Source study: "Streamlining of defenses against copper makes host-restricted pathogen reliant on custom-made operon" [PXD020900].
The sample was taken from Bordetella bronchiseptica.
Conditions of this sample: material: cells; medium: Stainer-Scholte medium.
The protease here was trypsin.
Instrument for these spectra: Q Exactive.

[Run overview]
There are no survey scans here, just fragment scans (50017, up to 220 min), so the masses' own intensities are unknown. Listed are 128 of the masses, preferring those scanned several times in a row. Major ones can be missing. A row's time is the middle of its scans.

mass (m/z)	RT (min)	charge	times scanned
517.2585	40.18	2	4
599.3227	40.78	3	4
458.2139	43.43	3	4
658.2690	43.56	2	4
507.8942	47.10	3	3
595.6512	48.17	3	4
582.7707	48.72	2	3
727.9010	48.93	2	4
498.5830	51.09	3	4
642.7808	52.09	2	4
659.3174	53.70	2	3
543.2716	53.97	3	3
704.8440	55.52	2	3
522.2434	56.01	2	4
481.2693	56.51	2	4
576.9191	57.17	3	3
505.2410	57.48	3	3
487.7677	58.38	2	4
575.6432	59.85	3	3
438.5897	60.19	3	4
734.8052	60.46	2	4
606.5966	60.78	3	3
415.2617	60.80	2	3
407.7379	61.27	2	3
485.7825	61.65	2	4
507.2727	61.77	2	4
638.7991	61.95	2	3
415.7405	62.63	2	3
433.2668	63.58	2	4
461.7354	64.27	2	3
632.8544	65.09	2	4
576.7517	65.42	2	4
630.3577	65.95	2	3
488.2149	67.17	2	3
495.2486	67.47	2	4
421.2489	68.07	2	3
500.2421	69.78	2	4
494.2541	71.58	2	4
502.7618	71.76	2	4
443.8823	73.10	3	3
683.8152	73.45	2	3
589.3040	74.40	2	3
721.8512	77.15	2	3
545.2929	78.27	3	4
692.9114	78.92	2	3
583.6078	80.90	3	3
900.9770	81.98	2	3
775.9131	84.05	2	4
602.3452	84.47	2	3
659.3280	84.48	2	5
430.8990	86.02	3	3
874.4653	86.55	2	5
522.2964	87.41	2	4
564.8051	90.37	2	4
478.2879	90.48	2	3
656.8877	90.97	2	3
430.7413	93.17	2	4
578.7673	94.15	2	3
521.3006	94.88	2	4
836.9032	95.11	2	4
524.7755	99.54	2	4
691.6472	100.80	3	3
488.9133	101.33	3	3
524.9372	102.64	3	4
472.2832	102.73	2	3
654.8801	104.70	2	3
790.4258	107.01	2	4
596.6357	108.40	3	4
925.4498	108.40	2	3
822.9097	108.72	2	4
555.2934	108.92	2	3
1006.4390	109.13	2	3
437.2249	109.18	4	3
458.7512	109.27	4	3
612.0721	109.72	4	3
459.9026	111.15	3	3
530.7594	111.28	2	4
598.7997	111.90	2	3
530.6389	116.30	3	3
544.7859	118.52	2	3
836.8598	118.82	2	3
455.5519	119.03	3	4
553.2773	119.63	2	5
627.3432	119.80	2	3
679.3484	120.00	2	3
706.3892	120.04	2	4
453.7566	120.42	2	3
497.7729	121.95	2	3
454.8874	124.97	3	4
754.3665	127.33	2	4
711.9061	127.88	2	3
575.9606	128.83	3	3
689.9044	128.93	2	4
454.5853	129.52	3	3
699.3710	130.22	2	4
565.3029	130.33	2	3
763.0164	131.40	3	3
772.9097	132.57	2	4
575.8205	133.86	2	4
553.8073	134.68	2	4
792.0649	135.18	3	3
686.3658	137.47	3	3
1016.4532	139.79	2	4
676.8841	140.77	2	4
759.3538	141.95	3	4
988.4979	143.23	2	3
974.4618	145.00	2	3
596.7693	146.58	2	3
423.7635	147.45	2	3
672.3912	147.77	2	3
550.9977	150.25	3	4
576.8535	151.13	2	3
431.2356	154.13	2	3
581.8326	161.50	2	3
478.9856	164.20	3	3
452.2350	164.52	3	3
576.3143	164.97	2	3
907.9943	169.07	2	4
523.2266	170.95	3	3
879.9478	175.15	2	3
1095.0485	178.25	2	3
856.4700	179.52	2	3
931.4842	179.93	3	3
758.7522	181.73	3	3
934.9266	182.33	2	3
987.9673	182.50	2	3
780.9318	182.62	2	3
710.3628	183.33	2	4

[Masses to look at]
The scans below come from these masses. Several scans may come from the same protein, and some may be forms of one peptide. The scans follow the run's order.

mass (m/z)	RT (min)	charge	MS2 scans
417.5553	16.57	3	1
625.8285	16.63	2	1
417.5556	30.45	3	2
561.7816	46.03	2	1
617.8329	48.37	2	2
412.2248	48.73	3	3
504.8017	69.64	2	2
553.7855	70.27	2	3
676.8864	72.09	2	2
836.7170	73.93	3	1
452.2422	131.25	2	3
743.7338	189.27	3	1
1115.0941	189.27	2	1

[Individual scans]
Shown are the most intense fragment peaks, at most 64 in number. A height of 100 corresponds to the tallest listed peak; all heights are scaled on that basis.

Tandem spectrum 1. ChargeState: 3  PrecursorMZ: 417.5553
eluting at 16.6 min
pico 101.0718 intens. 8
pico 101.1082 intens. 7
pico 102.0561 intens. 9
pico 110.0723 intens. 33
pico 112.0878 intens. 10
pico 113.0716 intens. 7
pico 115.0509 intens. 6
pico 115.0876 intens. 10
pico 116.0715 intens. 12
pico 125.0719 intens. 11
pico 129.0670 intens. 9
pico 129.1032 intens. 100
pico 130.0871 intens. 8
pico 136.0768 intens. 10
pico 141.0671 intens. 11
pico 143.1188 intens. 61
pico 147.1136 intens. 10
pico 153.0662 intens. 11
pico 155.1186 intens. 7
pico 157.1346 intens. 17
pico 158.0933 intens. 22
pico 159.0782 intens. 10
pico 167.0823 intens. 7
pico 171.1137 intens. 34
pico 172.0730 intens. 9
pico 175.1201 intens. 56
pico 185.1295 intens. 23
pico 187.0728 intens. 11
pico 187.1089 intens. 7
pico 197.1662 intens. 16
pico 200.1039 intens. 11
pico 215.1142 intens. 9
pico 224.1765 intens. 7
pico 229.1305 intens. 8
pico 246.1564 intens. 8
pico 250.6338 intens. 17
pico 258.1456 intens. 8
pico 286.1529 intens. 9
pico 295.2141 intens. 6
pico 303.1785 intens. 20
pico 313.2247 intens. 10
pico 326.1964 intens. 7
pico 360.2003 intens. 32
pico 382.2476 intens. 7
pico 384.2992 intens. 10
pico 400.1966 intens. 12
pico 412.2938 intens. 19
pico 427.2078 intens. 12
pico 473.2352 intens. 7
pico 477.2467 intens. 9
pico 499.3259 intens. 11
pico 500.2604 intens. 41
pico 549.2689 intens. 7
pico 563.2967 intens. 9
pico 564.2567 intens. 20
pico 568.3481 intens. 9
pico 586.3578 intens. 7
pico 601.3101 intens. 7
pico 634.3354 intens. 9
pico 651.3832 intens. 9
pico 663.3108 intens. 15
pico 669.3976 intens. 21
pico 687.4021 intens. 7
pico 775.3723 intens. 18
Explained peaks: 175.1201 y1 +R | 246.1564 y2 +A | 303.1785 y3 +G | 360.2003 y4 +G | 564.2567 y6 +M(+15.99)G | 313.2247 b3 +KLA | 412.2938 b4 +V | 499.3259 b5 +S | 586.3578 b6 +S | 687.4021 b7 +T | 158.0933 y1-17 | 229.1305 y2-17 | 286.1529 y3-17 | 400.1966 y5-17 | 500.2604 y6-64 | 601.3101 y7-64 | 775.3723 y9-64 | 224.1765 b2-18 | 295.2141 b3-18 | 568.3481 b6-18 | 669.3976 b7-18 | 101.1082 a1 | 384.2992 a4 | 172.0730 internal GGG | 258.1456 internal AVS | 112.0878 imm(R-17)
Putative IDs:
#1 KLAVSSTM(+15.99)GGGAR, high
Protein: Large ribosomal subunit protein uL1 (rplA, Q7WRE2)

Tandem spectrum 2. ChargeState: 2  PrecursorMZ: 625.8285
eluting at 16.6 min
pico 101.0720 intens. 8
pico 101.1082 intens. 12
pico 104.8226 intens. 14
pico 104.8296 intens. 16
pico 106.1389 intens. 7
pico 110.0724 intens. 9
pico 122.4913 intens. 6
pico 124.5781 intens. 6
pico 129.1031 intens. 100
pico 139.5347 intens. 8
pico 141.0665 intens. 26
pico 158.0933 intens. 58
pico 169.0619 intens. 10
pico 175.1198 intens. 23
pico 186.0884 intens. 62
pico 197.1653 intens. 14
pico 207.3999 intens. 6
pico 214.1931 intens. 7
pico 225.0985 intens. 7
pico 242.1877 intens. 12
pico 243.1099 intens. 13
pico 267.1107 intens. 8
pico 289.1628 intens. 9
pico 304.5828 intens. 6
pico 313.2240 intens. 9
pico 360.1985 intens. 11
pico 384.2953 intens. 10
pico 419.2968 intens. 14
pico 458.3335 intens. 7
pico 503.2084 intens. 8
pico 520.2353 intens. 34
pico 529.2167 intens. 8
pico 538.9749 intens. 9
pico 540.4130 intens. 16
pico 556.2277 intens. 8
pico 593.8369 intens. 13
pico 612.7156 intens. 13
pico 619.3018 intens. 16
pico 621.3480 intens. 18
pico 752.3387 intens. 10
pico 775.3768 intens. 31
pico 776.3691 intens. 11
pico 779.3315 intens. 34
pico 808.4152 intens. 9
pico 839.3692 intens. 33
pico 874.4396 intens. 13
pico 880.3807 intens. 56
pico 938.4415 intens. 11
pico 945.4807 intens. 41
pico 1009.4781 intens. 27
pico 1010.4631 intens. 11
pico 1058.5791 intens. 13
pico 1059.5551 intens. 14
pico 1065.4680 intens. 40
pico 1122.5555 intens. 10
Same neutral mass as scan 1, at another charge and at about the same time. The peaks in common include that scan's b3, y1 and y4.
Explained peaks: 175.1198 y1 +R | 360.1985 y4 +GGA | 752.3387 y8 | 839.3692 y9 +S | 938.4415 y10 +V | 1009.4781 y11 +A | 1122.5555 y12 +L | 242.1877 b2 +KL | 313.2240 b3 +A | 158.0933 y1-17 | 775.3768 y9-64 | 945.4807 y11-64 | 874.4396 b9-17 | 101.1082 a1 | 214.1931 a2 | 593.8369 prec-64^2+ | 186.0884 internal GGA | 243.1099 internal GGGA
Putative IDs:
#1 KLAVSSTM(+15.99)GGGAR, high
Protein: Large ribosomal subunit protein uL1 (rplA, Q7WRE2)

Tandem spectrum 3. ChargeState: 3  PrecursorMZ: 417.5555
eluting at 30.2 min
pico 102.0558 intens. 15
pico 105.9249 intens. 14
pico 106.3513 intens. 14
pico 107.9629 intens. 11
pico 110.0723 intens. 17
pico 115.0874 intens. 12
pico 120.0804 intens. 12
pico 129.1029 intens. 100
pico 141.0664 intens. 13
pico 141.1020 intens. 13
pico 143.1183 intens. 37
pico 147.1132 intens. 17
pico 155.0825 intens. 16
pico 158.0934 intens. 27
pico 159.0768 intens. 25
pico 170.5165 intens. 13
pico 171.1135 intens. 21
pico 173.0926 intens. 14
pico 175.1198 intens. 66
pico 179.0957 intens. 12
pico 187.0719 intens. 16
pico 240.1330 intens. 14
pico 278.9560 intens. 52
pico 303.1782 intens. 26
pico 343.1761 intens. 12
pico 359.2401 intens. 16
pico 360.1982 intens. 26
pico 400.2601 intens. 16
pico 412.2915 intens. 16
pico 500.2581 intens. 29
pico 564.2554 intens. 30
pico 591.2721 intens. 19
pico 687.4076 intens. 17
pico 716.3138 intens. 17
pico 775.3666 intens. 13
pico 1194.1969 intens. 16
The same precursor as scan 1, but 14 min later. Shared peaks include scan 1's b4, b7, y1, y3, y4 and y6.
Explained peaks: 175.1198 y1 +R | 303.1782 y3 +GA | 360.1982 y4 +G | 564.2554 y6 +M(+15.99)G | 412.2915 b4 | 687.4076 b7 +SST | 158.0934 y1-17 | 343.1761 y4-17 | 500.2581 y6-64 | 775.3666 y9-64
Putative IDs:
#1 KLAVSSTM(+15.99)GGGAR, fairly high
Protein: Large ribosomal subunit protein uL1 (rplA, Q7WRE2)

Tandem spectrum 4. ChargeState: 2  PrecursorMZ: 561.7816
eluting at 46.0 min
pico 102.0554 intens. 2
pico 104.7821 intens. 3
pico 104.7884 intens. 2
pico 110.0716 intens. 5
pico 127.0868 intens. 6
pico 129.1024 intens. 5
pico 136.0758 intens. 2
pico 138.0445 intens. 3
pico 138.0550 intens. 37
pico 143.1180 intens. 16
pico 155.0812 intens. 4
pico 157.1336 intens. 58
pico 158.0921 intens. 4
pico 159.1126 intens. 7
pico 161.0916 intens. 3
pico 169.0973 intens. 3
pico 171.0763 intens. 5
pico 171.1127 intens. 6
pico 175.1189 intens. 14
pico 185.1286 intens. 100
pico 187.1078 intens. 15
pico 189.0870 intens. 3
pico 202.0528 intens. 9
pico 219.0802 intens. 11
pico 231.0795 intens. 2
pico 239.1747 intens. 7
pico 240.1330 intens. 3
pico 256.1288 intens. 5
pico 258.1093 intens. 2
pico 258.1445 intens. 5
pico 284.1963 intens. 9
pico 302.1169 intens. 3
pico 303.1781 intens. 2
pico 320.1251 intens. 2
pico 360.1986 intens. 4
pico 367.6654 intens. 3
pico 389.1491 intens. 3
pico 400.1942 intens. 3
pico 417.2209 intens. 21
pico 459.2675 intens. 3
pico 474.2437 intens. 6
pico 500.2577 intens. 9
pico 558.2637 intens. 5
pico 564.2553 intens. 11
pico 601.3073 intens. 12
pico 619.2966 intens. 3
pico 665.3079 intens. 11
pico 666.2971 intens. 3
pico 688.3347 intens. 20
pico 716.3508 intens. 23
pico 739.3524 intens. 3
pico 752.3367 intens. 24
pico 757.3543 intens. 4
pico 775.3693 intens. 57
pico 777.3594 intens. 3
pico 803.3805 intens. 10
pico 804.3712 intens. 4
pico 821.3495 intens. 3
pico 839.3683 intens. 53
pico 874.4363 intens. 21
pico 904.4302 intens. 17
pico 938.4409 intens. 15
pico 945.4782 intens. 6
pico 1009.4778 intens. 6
Compared with scan 2, the neutral mass is about 128.09 Da lighter. Shared peaks include scan 2's y1, y4, y8, y9, y10 and y11. Moved by the same mass: that scan's b3 to 185.1286 (b2 here).
Explained peaks: 175.1189 y1 +R | 303.1781 y3 +GA | 360.1986 y4 +G | 417.2209 y5 +G | 564.2553 y6 +M(+15.99) | 665.3079 y7 +T | 752.3367 y8 +S | 839.3683 y9 +S | 938.4409 y10 +V | 1009.4778 y11 +A | 185.1286 b2 +LA | 284.1963 b3 +V | 158.0921 y1-17 | 400.1942 y5-17 | 500.2577 y6-64 | 601.3073 y7-64 | 367.6654 y8-18^2+ | 775.3693 y9-64 | 821.3495 y9-18 | 874.4363 y10-64 | 945.4782 y11-64 | 688.3347 b7-18 | 157.1336 a2 | 143.1180 internal AV-28 | 159.1126 internal VS-28 | 161.0916 internal ST-28 | 169.0973 internal VS-18 | 171.0763 internal ST-18 | 171.1127 internal AV | 187.1078 internal VS | 189.0870 internal ST | 240.1330 internal AVS-18 | 258.1445 internal AVS
Putative IDs:
#1 LAVSSTM(+15.99)GGGAR, high
Protein: Large ribosomal subunit protein uL1 (rplA, Q7WRE2)

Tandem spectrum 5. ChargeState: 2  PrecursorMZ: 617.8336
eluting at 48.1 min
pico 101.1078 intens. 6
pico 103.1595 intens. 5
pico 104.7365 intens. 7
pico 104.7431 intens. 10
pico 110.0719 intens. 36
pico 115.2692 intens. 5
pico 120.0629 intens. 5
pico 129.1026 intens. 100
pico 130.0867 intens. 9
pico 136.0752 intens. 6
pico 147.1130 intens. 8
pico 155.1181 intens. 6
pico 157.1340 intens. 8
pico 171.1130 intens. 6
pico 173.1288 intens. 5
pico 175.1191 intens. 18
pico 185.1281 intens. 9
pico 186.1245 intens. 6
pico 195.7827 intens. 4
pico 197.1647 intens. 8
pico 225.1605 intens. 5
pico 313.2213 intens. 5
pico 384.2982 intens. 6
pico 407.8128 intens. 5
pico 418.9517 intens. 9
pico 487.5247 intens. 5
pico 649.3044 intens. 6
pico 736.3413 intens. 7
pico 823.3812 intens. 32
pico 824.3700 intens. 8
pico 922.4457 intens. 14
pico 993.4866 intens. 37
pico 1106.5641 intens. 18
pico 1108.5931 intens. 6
Compared with scan 2, the neutral mass is about 15.99 Da lighter. Shared peaks include scan 2's b3 and y1. Moved by the same mass: scan 2's y8 to 736.3413, y9 to 823.3812, y10 to 922.4457, y11 to 993.4866, y12 to 1106.5641.
Explained peaks: 175.1191 y1 +R | 649.3044 y7 | 736.3413 y8 +S | 823.3812 y9 +S | 922.4457 y10 +V | 993.4866 y11 +A | 1106.5641 y12 +L | 313.2213 b3 +KLA | 225.1605 b2-17 | 101.1078 a1
Putative IDs:
#1 KLAVSSTMGGGAR, high
Protein: Large ribosomal subunit protein uL1 (rplA, Q7WRE2)

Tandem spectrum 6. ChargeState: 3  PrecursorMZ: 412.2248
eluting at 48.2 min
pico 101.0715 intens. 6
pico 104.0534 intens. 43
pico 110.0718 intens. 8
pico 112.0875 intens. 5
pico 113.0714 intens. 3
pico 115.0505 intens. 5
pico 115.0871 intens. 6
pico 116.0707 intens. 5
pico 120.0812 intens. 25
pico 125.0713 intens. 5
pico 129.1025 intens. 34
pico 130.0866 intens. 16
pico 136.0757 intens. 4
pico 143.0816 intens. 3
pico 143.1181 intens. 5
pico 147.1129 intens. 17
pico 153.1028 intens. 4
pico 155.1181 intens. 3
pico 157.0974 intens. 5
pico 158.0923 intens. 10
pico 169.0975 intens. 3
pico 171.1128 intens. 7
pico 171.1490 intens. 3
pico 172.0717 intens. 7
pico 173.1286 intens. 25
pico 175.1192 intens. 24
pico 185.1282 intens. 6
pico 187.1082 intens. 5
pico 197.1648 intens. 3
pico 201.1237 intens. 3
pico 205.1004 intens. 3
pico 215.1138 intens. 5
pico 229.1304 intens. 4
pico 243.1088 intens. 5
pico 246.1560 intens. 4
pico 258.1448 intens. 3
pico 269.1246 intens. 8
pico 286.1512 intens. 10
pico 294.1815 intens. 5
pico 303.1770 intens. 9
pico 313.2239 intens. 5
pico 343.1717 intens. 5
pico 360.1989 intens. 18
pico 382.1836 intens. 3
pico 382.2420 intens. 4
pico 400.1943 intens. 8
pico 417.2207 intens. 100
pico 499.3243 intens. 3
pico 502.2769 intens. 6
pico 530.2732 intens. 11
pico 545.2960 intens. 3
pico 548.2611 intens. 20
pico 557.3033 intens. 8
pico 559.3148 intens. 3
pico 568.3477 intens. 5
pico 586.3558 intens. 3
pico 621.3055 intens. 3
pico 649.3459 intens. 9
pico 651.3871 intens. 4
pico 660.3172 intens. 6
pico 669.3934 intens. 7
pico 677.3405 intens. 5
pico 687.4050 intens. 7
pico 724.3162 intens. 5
Against scan 2, this peptide measures about 15.99 Da lighter. Recurring here: that scan's b3, y1 and y4.
Explained peaks: 175.1192 y1 +R | 246.1560 y2 +A | 303.1770 y3 +G | 360.1989 y4 +G | 417.2207 y5 +G | 548.2611 y6 +M | 313.2239 b3 +KLA | 499.3243 b5 +VS | 586.3558 b6 +S | 687.4050 b7 +T | 158.0923 y1-17 | 229.1304 y2-17 | 286.1512 y3-17 | 343.1717 y4-17 | 400.1943 y5-17 | 568.3477 b6-18 | 669.3934 b7-18 | 115.0505 internal GG | 143.1181 internal AV-28 | 169.0975 internal VS-18 | 171.1128 internal AV | 172.0717 internal GGG | 185.1282 internal LA | 187.1082 internal VS | 243.1088 internal GGGA | 258.1448 internal AVS | 104.0534 imm(M) | 112.0875 imm(R-17)
Putative IDs:
#1 KLAVSSTMGGGAR, high
Protein: Large ribosomal subunit protein uL1 (rplA, Q7WRE2)

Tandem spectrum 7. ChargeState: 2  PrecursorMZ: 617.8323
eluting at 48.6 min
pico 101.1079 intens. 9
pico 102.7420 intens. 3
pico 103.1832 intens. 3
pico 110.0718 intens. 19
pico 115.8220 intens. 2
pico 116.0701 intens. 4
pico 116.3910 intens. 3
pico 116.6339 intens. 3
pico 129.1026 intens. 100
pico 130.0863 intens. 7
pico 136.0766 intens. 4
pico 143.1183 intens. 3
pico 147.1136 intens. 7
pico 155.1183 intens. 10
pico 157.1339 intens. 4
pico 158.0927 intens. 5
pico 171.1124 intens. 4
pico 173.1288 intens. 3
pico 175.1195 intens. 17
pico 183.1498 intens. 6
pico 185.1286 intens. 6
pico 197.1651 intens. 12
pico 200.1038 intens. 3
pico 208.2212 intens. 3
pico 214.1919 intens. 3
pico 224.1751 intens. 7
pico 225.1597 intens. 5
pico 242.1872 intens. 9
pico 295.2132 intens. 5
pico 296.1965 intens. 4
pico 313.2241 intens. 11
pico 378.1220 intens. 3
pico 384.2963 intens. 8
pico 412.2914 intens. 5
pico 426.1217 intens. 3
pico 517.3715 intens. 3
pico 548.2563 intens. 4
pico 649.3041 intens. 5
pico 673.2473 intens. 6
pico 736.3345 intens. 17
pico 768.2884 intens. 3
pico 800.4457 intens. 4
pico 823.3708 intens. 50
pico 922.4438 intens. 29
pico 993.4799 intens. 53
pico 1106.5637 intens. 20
The same neutral mass as scan 6, at another charge and at about the same time. The peaks in common include scan 6's b3, y1 and y6.
Explained peaks: 175.1195 y1 +R | 548.2563 y6 | 649.3041 y7 +T | 736.3345 y8 +S | 823.3708 y9 +S | 922.4438 y10 +V | 993.4799 y11 +A | 1106.5637 y12 +L | 242.1872 b2 +KL | 313.2241 b3 +A | 412.2914 b4 +V | 158.0927 y1-17 | 224.1751 b2-18 | 225.1597 b2-17 | 295.2132 b3-18 | 296.1965 b3-17 | 800.4457 b8-18 | 101.1079 a1 | 214.1919 a2 | 384.2963 a4 | 143.1183 internal AV-28 | 157.1339 internal LA-28 | 171.1124 internal AV | 185.1286 internal LA
Putative IDs:
#1 KLAVSSTMGGGAR, high
Protein: Large ribosomal subunit protein uL1 (rplA, Q7WRE2)

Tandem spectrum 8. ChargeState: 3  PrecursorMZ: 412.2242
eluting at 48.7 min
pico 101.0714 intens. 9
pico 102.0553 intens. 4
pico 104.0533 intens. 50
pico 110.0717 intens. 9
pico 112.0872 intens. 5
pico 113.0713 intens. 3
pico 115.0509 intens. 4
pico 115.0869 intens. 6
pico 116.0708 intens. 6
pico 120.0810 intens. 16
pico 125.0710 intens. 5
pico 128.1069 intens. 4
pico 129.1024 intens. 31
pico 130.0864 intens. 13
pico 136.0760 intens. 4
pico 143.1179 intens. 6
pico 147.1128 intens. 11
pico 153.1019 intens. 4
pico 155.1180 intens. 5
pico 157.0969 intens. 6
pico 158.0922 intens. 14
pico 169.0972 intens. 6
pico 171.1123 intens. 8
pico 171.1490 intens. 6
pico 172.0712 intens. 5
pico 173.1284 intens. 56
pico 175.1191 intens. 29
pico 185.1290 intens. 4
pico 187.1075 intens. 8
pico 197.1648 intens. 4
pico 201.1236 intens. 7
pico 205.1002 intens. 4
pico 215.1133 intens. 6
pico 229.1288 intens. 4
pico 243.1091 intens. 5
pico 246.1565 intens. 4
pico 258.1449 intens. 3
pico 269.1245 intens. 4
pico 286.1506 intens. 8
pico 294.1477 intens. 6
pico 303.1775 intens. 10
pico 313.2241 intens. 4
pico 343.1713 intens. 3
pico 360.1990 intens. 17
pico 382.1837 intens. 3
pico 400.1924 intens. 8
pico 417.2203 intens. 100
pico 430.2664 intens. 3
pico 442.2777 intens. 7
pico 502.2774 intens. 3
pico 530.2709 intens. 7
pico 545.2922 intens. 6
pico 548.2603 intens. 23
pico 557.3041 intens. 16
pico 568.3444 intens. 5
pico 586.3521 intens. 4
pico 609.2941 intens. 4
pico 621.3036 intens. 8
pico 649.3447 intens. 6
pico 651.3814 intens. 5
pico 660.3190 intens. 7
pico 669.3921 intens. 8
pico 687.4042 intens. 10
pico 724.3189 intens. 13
Same neutral mass as scan 7, at another charge and at about the same time. Recurring here: that scan's b3, y1 and y6.
Explained peaks: 175.1191 y1 +R | 246.1565 y2 +A | 303.1775 y3 +G | 360.1990 y4 +G | 417.2203 y5 +G | 548.2603 y6 +M | 313.2241 b3 +KLA | 586.3521 b6 +VSS | 687.4042 b7 +T | 158.0922 y1-17 | 229.1288 y2-17 | 286.1506 y3-17 | 343.1713 y4-17 | 400.1924 y5-17 | 568.3444 b6-18 | 669.3921 b7-18 | 115.0509 internal GG | 143.1179 internal AV-28 | 169.0972 internal VS-18 | 171.1123 internal AV | 172.0712 internal GGG | 185.1290 internal LA | 187.1075 internal VS | 243.1091 internal GGGA | 258.1449 internal AVS | 104.0533 imm(M) | 112.0872 imm(R-17)
Putative IDs:
#1 KLAVSSTMGGGAR, high
Protein: Large ribosomal subunit protein uL1 (rplA, Q7WRE2)

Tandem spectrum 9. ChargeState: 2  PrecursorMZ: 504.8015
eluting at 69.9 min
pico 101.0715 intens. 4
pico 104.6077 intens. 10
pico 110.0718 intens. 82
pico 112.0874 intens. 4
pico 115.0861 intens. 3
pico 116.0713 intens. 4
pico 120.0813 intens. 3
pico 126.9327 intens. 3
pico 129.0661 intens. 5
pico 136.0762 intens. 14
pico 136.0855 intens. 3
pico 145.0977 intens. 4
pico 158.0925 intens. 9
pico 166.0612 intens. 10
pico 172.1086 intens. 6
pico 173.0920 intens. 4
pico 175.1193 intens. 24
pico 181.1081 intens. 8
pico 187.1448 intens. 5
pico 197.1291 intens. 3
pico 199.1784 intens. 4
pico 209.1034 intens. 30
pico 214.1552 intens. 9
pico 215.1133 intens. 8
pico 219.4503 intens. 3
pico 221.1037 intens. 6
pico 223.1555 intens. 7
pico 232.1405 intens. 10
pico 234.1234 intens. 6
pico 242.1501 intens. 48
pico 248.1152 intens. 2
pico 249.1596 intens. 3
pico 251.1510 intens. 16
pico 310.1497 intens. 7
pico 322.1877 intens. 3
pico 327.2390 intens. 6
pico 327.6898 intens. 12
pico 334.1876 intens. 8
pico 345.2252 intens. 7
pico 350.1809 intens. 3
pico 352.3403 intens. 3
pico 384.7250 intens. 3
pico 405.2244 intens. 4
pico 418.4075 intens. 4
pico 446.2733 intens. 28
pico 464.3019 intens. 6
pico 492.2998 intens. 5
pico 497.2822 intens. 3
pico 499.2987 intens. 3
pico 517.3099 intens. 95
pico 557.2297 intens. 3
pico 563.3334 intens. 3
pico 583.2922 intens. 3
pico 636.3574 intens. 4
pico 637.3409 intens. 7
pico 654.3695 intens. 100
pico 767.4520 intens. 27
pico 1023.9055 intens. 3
Explained peaks: 175.1193 y1 +R | 232.1405 y2 +G | 345.2252 y3 +I | 446.2733 y4 +T | 517.3099 y5 +A | 654.3695 y6 +H | 327.6898 y6^2+ | 767.4520 y7 +I | 129.0661 b2 +AG | 242.1501 b3 +I | 563.3334 b6 +IHA | 158.0925 y1-17 | 215.1133 y2-17 | 499.2987 y5-18 | 636.3574 y6-18 | 637.3409 y6-17 | 101.0715 a2 | 214.1552 a3 | 145.0977 internal AT-28 | 173.0920 internal AT | 181.1081 internal HA-28 | 209.1034 internal HA | 223.1555 internal IH-28 | 251.1510 internal IH | 310.1497 internal HAT | 322.1877 internal IHA | 110.0718 imm(H) | 112.0874 imm(R-17)
Putative IDs:
#1 AGIIHATIGR, high
Protein: Large ribosomal subunit protein uL1 (rplA, Q7WRE2)

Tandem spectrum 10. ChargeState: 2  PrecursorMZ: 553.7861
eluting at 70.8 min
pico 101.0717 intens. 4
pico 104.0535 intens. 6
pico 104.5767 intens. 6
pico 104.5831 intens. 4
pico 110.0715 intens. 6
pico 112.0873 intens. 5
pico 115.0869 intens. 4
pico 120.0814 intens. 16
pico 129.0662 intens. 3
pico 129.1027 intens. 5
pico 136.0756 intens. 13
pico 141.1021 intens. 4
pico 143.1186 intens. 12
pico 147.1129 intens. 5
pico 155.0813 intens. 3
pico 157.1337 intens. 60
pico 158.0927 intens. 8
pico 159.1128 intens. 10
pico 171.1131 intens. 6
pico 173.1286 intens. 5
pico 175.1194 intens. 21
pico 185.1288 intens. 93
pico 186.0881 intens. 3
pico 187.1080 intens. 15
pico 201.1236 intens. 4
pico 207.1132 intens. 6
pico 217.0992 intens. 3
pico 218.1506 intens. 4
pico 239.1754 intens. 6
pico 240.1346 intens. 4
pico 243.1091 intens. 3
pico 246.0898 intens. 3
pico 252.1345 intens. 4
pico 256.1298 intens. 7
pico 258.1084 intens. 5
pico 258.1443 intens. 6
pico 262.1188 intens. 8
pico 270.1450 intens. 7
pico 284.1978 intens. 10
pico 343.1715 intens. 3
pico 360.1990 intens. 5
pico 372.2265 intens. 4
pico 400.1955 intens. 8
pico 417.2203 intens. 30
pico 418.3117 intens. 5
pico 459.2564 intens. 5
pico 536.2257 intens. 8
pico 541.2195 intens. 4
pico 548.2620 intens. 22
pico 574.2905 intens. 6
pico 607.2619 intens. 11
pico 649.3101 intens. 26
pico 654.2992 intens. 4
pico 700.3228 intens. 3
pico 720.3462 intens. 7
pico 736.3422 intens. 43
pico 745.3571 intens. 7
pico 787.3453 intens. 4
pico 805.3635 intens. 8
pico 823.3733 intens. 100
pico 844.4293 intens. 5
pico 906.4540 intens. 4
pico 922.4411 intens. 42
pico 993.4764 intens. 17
Relative to scan 4, the neutral mass is about 15.99 Da lighter. Shared peaks include that scan's b2, b3, y1, y4 and y5. Shifted by that mass: that scan's y6 to 548.2620, y7 to 649.3101, y8 to 736.3422, y9 to 823.3733, y10 to 922.4411.
Explained peaks: 175.1194 y1 +R | 360.1990 y4 +GGA | 417.2203 y5 +G | 548.2620 y6 +M | 649.3101 y7 +T | 736.3422 y8 +S | 823.3733 y9 +S | 922.4411 y10 +V | 993.4764 y11 +A | 185.1288 b2 +LA | 284.1978 b3 +V | 158.0927 y1-17 | 343.1715 y4-17 | 400.1955 y5-17 | 805.3635 y9-18 | 157.1337 a2 | 101.0717 internal GA-28 | 129.0662 internal GA | 143.1186 internal AV-28 | 159.1128 internal VS-28 | 171.1131 internal AV | 186.0881 internal GGA | 187.1080 internal VS | 240.1346 internal AVS-18 | 243.1091 internal GGGA | 246.0898 internal MGG | 258.1443 internal AVS | 104.0535 imm(M) | 112.0873 imm(R-17)
Putative IDs:
#1 LAVSSTMGGGAR, high
Protein: Large ribosomal subunit protein uL1 (rplA, Q7WRE2)

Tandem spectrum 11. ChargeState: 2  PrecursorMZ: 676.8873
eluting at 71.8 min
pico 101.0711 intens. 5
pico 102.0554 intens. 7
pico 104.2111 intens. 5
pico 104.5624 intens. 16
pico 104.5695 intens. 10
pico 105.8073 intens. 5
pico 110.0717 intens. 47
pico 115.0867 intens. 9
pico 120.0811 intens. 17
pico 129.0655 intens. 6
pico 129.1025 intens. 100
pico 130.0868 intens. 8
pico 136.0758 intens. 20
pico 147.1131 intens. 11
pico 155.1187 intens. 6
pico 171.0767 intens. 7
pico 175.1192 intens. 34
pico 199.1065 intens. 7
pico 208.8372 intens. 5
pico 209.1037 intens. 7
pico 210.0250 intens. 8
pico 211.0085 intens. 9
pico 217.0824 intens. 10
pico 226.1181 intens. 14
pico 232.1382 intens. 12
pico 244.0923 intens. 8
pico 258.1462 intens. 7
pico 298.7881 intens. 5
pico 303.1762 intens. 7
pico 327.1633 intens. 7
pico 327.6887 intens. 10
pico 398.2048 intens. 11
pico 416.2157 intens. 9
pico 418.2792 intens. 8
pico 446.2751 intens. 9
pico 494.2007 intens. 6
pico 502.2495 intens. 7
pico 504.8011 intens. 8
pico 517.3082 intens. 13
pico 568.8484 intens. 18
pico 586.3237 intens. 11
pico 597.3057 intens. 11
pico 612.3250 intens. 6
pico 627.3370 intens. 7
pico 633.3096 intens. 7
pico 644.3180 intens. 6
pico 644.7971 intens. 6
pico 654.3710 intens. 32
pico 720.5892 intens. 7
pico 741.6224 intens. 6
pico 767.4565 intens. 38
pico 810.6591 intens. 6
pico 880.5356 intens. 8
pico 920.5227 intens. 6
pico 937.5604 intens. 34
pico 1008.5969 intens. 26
Compared with scan 9, this peptide measures about 344.17 Da heavier. The peaks in common include that scan's y1, y2, y4, y5, y6, y6^2+ and y7. Shifted by that mass: scan 9's b3 to 586.3237 (b6 here).
Explained peaks: 175.1192 y1 +R | 232.1382 y2 +G | 446.2751 y4 +TI | 517.3082 y5 +A | 654.3710 y6 +H | 327.6887 y6^2+ | 767.4565 y7 +I | 880.5356 y8 +I | 937.5604 y9 +G | 1008.5969 y10 +A | 504.8011 y10^2+ | 568.8484 y11^2+ +K | 217.0824 b2 +TD | 416.2157 b4 +KA | 586.3237 b6 +GI | 920.5227 y9-17 | 327.1633 b3-18 | 398.2048 b4-18 | 101.0711 internal AG-28 | 129.0655 internal AG | 209.1037 internal HA | 110.0717 imm(H)
Putative IDs:
#1 TDKAGIIHATIGR, high
Protein: Large ribosomal subunit protein uL1 (rplA, Q7WRE2)

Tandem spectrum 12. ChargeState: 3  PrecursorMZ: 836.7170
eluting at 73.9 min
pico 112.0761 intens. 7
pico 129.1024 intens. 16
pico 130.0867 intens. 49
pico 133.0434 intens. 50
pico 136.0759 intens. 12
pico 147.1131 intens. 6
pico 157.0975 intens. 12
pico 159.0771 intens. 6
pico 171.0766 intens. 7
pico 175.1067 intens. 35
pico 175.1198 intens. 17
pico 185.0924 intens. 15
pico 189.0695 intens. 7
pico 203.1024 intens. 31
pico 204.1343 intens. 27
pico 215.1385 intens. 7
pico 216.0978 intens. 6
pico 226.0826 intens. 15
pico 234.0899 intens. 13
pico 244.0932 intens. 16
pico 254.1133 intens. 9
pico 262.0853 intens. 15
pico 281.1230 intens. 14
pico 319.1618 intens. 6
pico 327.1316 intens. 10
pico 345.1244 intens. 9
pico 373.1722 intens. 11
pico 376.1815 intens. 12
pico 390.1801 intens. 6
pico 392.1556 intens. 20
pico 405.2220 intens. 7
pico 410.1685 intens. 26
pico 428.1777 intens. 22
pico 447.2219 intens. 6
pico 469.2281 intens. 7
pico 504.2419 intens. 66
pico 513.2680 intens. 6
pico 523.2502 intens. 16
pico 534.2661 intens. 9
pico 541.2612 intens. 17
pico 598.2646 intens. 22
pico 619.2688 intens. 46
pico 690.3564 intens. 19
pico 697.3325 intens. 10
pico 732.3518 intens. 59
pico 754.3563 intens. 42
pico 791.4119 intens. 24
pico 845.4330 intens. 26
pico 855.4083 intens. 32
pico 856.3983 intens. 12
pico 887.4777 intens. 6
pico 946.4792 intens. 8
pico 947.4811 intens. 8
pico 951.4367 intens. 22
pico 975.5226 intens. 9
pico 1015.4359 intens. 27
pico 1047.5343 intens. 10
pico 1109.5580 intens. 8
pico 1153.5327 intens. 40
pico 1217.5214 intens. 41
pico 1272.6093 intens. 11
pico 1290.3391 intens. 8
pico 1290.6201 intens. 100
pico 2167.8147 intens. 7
Explained peaks: nothing assigned
Putative IDs: none found

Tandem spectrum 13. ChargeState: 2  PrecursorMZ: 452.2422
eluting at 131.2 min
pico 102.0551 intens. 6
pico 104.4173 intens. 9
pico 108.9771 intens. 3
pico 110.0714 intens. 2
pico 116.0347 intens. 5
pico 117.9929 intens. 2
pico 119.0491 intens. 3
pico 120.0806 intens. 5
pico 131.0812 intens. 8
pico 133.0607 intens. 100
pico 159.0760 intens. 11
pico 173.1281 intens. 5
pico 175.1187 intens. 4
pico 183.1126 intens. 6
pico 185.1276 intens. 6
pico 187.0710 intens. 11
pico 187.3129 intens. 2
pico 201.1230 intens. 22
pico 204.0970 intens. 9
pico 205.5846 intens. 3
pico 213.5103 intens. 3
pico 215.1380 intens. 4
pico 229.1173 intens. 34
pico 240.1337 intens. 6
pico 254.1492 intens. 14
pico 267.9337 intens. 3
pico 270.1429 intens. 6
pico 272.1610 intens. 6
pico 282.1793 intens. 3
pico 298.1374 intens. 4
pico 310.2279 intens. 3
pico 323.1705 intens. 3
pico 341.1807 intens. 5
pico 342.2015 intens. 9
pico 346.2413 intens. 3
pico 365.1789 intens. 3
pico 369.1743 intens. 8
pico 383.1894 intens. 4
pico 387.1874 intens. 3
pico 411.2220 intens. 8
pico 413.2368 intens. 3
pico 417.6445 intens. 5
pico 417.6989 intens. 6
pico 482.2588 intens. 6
Explained peaks: 133.0607 y1 +N | 204.0970 y2 +A | 229.1173 b2 +VE | 342.2015 b3 +I | 413.2368 b4 +A | 116.0347 y1-17 | 187.0710 y2-17 | 387.1874 y4-17 | 482.2588 b5-18 | 201.1230 a2 | 131.0812 internal AS-28 | 159.0760 internal AS | 185.1276 internal IA | 254.1492 internal IAS-18 | 272.1610 internal IAS | 102.0551 imm(E)
Putative IDs:
#1 VEIASLSAN, high
Protein: Large ribosomal subunit protein uL1 (rplA, Q7WRE2)

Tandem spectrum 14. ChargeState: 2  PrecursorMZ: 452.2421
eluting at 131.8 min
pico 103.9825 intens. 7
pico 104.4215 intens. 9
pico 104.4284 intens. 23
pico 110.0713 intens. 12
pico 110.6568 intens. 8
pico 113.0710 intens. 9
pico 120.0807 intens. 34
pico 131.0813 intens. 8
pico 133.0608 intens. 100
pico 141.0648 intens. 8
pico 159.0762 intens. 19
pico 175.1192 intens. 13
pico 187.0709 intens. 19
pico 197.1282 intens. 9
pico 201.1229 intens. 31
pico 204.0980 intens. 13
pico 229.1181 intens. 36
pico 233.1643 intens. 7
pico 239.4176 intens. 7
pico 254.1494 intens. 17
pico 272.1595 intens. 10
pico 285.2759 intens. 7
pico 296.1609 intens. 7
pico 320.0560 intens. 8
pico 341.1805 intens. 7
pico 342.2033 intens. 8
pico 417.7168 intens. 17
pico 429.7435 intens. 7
The same precursor as scan 13. The peaks in common include that scan's b2, b3, y1 and y2.
Explained peaks: 133.0608 y1 +N | 204.0980 y2 +A | 229.1181 b2 +VE | 342.2033 b3 +I | 187.0709 y2-17 | 201.1229 a2 | 131.0813 internal AS-28 | 141.0648 internal AS-18 | 159.0762 internal AS | 254.1494 internal IAS-18 | 272.1595 internal IAS
Putative IDs:
#1 VEIASLSAN, fairly high
Protein: Large ribosomal subunit protein uL1 (rplA, Q7WRE2)

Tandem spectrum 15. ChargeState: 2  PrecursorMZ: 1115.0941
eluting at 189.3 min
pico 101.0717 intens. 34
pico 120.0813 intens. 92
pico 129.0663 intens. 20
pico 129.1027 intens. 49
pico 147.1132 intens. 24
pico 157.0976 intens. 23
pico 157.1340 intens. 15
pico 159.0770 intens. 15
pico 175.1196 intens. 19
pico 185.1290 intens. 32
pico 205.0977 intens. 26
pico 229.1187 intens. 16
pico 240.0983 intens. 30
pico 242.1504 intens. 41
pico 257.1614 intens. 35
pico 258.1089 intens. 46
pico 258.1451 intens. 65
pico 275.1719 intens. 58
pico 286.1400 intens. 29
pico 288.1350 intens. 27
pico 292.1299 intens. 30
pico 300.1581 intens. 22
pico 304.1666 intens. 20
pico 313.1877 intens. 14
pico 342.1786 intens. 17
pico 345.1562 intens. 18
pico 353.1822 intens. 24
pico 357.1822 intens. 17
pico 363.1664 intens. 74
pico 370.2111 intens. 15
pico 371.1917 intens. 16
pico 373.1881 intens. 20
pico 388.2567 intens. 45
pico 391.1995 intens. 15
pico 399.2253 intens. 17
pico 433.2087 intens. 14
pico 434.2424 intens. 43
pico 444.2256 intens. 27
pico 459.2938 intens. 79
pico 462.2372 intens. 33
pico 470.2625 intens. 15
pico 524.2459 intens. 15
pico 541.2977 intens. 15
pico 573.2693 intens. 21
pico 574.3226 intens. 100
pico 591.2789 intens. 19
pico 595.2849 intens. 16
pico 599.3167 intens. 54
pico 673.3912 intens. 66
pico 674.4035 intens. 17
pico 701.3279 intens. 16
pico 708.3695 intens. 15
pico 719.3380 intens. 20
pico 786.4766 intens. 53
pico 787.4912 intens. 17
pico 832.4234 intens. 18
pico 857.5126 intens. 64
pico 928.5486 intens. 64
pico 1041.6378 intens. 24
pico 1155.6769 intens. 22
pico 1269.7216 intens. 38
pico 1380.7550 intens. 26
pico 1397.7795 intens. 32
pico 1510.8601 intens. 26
Explained peaks: 147.1132 y1 +K | 275.1719 y2 +Q | 388.2567 y3 +L | 459.2938 y4 +A | 574.3226 y5 +D | 673.3912 y6 +V | 786.4766 y7 +L | 857.5126 y8 +A | 928.5486 y9 +A | 1041.6378 y10 +L | 1155.6769 y11 +N | 1269.7216 y12 +N | 1397.7795 y13 +Q | 1510.8601 y14 +L | 159.0770 b2 +AS | 363.1664 b4 +FG | 462.2372 b5 +V | 591.2789 b6 +E | 719.3380 b7 +Q | 832.4234 b8 +L | 129.1027 y1-18 | 257.1614 y2-18 | 258.1451 y2-17 | 1380.7550 y13-17 | 288.1350 b3-18 | 345.1562 b4-18 | 444.2256 b5-18 | 573.2693 b6-18 | 701.3279 b7-18 | 434.2424 a5 | 157.0976 internal GV | 157.1340 internal LA-28 | 185.1290 internal LA | 205.0977 internal FG | 229.1187 internal VE | 240.0983 internal EQ-18 | 242.1504 internal QL | 258.1089 internal EQ | 286.1400 internal GVE | 292.1299 internal SFG | 300.1581 internal DAL | 304.1666 internal FGV | 313.1877 internal ALQ | 342.1786 internal NNL | 353.1822 internal EQL-18 | 370.2111 internal QLQ | 371.1917 internal EQL | 391.1995 internal SFGV | 399.2253 internal ALVD | 433.2087 internal FGVE | 470.2625 internal VEQL | 101.0717 imm(Q) | 120.0813 imm(F)
Putative IDs:
#1 ASFGVEQLQNNLAALVDALQK, high
Protein: Large ribosomal subunit protein uL1 (rplA, Q7WRE2)

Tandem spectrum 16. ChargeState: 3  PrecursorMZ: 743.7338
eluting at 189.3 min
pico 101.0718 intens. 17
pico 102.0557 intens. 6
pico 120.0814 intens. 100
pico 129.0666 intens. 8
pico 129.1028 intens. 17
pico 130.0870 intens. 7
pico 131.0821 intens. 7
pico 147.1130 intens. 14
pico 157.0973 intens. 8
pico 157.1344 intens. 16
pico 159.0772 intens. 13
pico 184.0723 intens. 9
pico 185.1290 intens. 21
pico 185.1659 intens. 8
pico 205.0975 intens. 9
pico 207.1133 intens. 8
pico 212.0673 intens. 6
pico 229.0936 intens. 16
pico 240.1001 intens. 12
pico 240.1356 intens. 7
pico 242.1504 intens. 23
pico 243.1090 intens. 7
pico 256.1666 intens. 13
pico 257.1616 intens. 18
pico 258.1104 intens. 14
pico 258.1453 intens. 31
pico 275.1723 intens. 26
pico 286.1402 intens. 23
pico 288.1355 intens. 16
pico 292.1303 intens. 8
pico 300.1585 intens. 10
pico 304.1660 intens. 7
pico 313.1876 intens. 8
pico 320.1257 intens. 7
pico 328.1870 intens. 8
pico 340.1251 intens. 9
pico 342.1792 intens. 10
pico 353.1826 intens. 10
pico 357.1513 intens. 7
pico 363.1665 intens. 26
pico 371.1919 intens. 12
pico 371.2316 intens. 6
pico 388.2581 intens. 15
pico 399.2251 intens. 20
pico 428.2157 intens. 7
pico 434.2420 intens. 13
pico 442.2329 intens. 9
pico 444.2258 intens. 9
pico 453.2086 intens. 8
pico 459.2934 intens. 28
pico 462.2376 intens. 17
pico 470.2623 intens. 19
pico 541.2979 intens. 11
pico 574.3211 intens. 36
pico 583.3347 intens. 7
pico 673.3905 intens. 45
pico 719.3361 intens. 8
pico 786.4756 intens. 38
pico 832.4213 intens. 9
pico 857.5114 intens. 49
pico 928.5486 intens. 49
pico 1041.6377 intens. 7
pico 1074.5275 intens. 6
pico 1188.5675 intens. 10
The same neutral mass as scan 15, at another charge and at about the same time. The peaks in common include scan 15's y3, y4, y5, y6, y7, y8, y9 and y10.
Explained peaks: 147.1130 y1 +K | 275.1723 y2 +Q | 388.2581 y3 +L | 459.2934 y4 +A | 574.3211 y5 +D | 673.3905 y6 +V | 786.4756 y7 +L | 857.5114 y8 +A | 928.5486 y9 +A | 1041.6377 y10 +L | 159.0772 b2 +AS | 363.1665 b4 +FG | 462.2376 b5 +V | 719.3361 b7 +EQ | 832.4213 b8 +L | 1074.5275 b10 +QN | 1188.5675 b11 +N | 129.1028 y1-18 | 130.0870 y1-17 | 257.1616 y2-18 | 258.1453 y2-17 | 371.2316 y3-17 | 288.1355 b3-18 | 444.2258 b5-18 | 131.0821 a2 | 434.2420 a5 | 157.0973 internal GV | 157.1344 internal LA-28 | 185.1290 internal LA | 205.0975 internal FG | 229.0936 internal NN | 240.1001 internal EQ-18 | 242.1504 internal QL | 243.1090 internal QN | 256.1666 internal LAA | 258.1104 internal EQ | 286.1402 internal GVE | 292.1303 internal SFG | 300.1585 internal DAL | 304.1660 internal FGV | 313.1876 internal ALQ | 328.1870 internal LVD | 342.1792 internal NNL | 353.1826 internal EQL-18 | 357.1513 internal QNN | 371.1919 internal EQL | 399.2251 internal ALVD | 428.2157 internal DALQ | 470.2623 internal VEQL | 101.0718 imm(Q) | 102.0557 imm(E) | 120.0814 imm(F)
Putative IDs:
#1 ASFGVEQLQNNLAALVDALQK, high
Protein: Large ribosomal subunit protein uL1 (rplA, Q7WRE2)

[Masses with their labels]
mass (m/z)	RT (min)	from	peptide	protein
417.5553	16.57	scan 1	KLAVSSTM(+15.99)GGGAR	rplA
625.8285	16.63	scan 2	KLAVSSTM(+15.99)GGGAR	rplA
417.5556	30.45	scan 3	KLAVSSTM(+15.99)GGGAR	rplA
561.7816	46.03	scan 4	LAVSSTM(+15.99)GGGAR	rplA
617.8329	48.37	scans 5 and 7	KLAVSSTMGGGAR	rplA
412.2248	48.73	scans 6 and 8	KLAVSSTMGGGAR	rplA
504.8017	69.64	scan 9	AGIIHATIGR	rplA
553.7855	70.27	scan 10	LAVSSTMGGGAR	rplA
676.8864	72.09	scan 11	TDKAGIIHATIGR	rplA
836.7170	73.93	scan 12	unassigned	-
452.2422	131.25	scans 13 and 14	VEIASLSAN	rplA
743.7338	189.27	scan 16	ASFGVEQLQNNLAALVDALQK	rplA
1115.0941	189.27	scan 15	ASFGVEQLQNNLAALVDALQK	rplA

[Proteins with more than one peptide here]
- Scans 1, 2, 3, 4, 5, 6, 7, 8, 9, 10, 11, 13, 14, 15 and 16: 6 peptides of Large ribosomal subunit protein uL1 (rplA, Q7WRE2). These scans cover residues 165-198 and 211-232 of its 232 residues.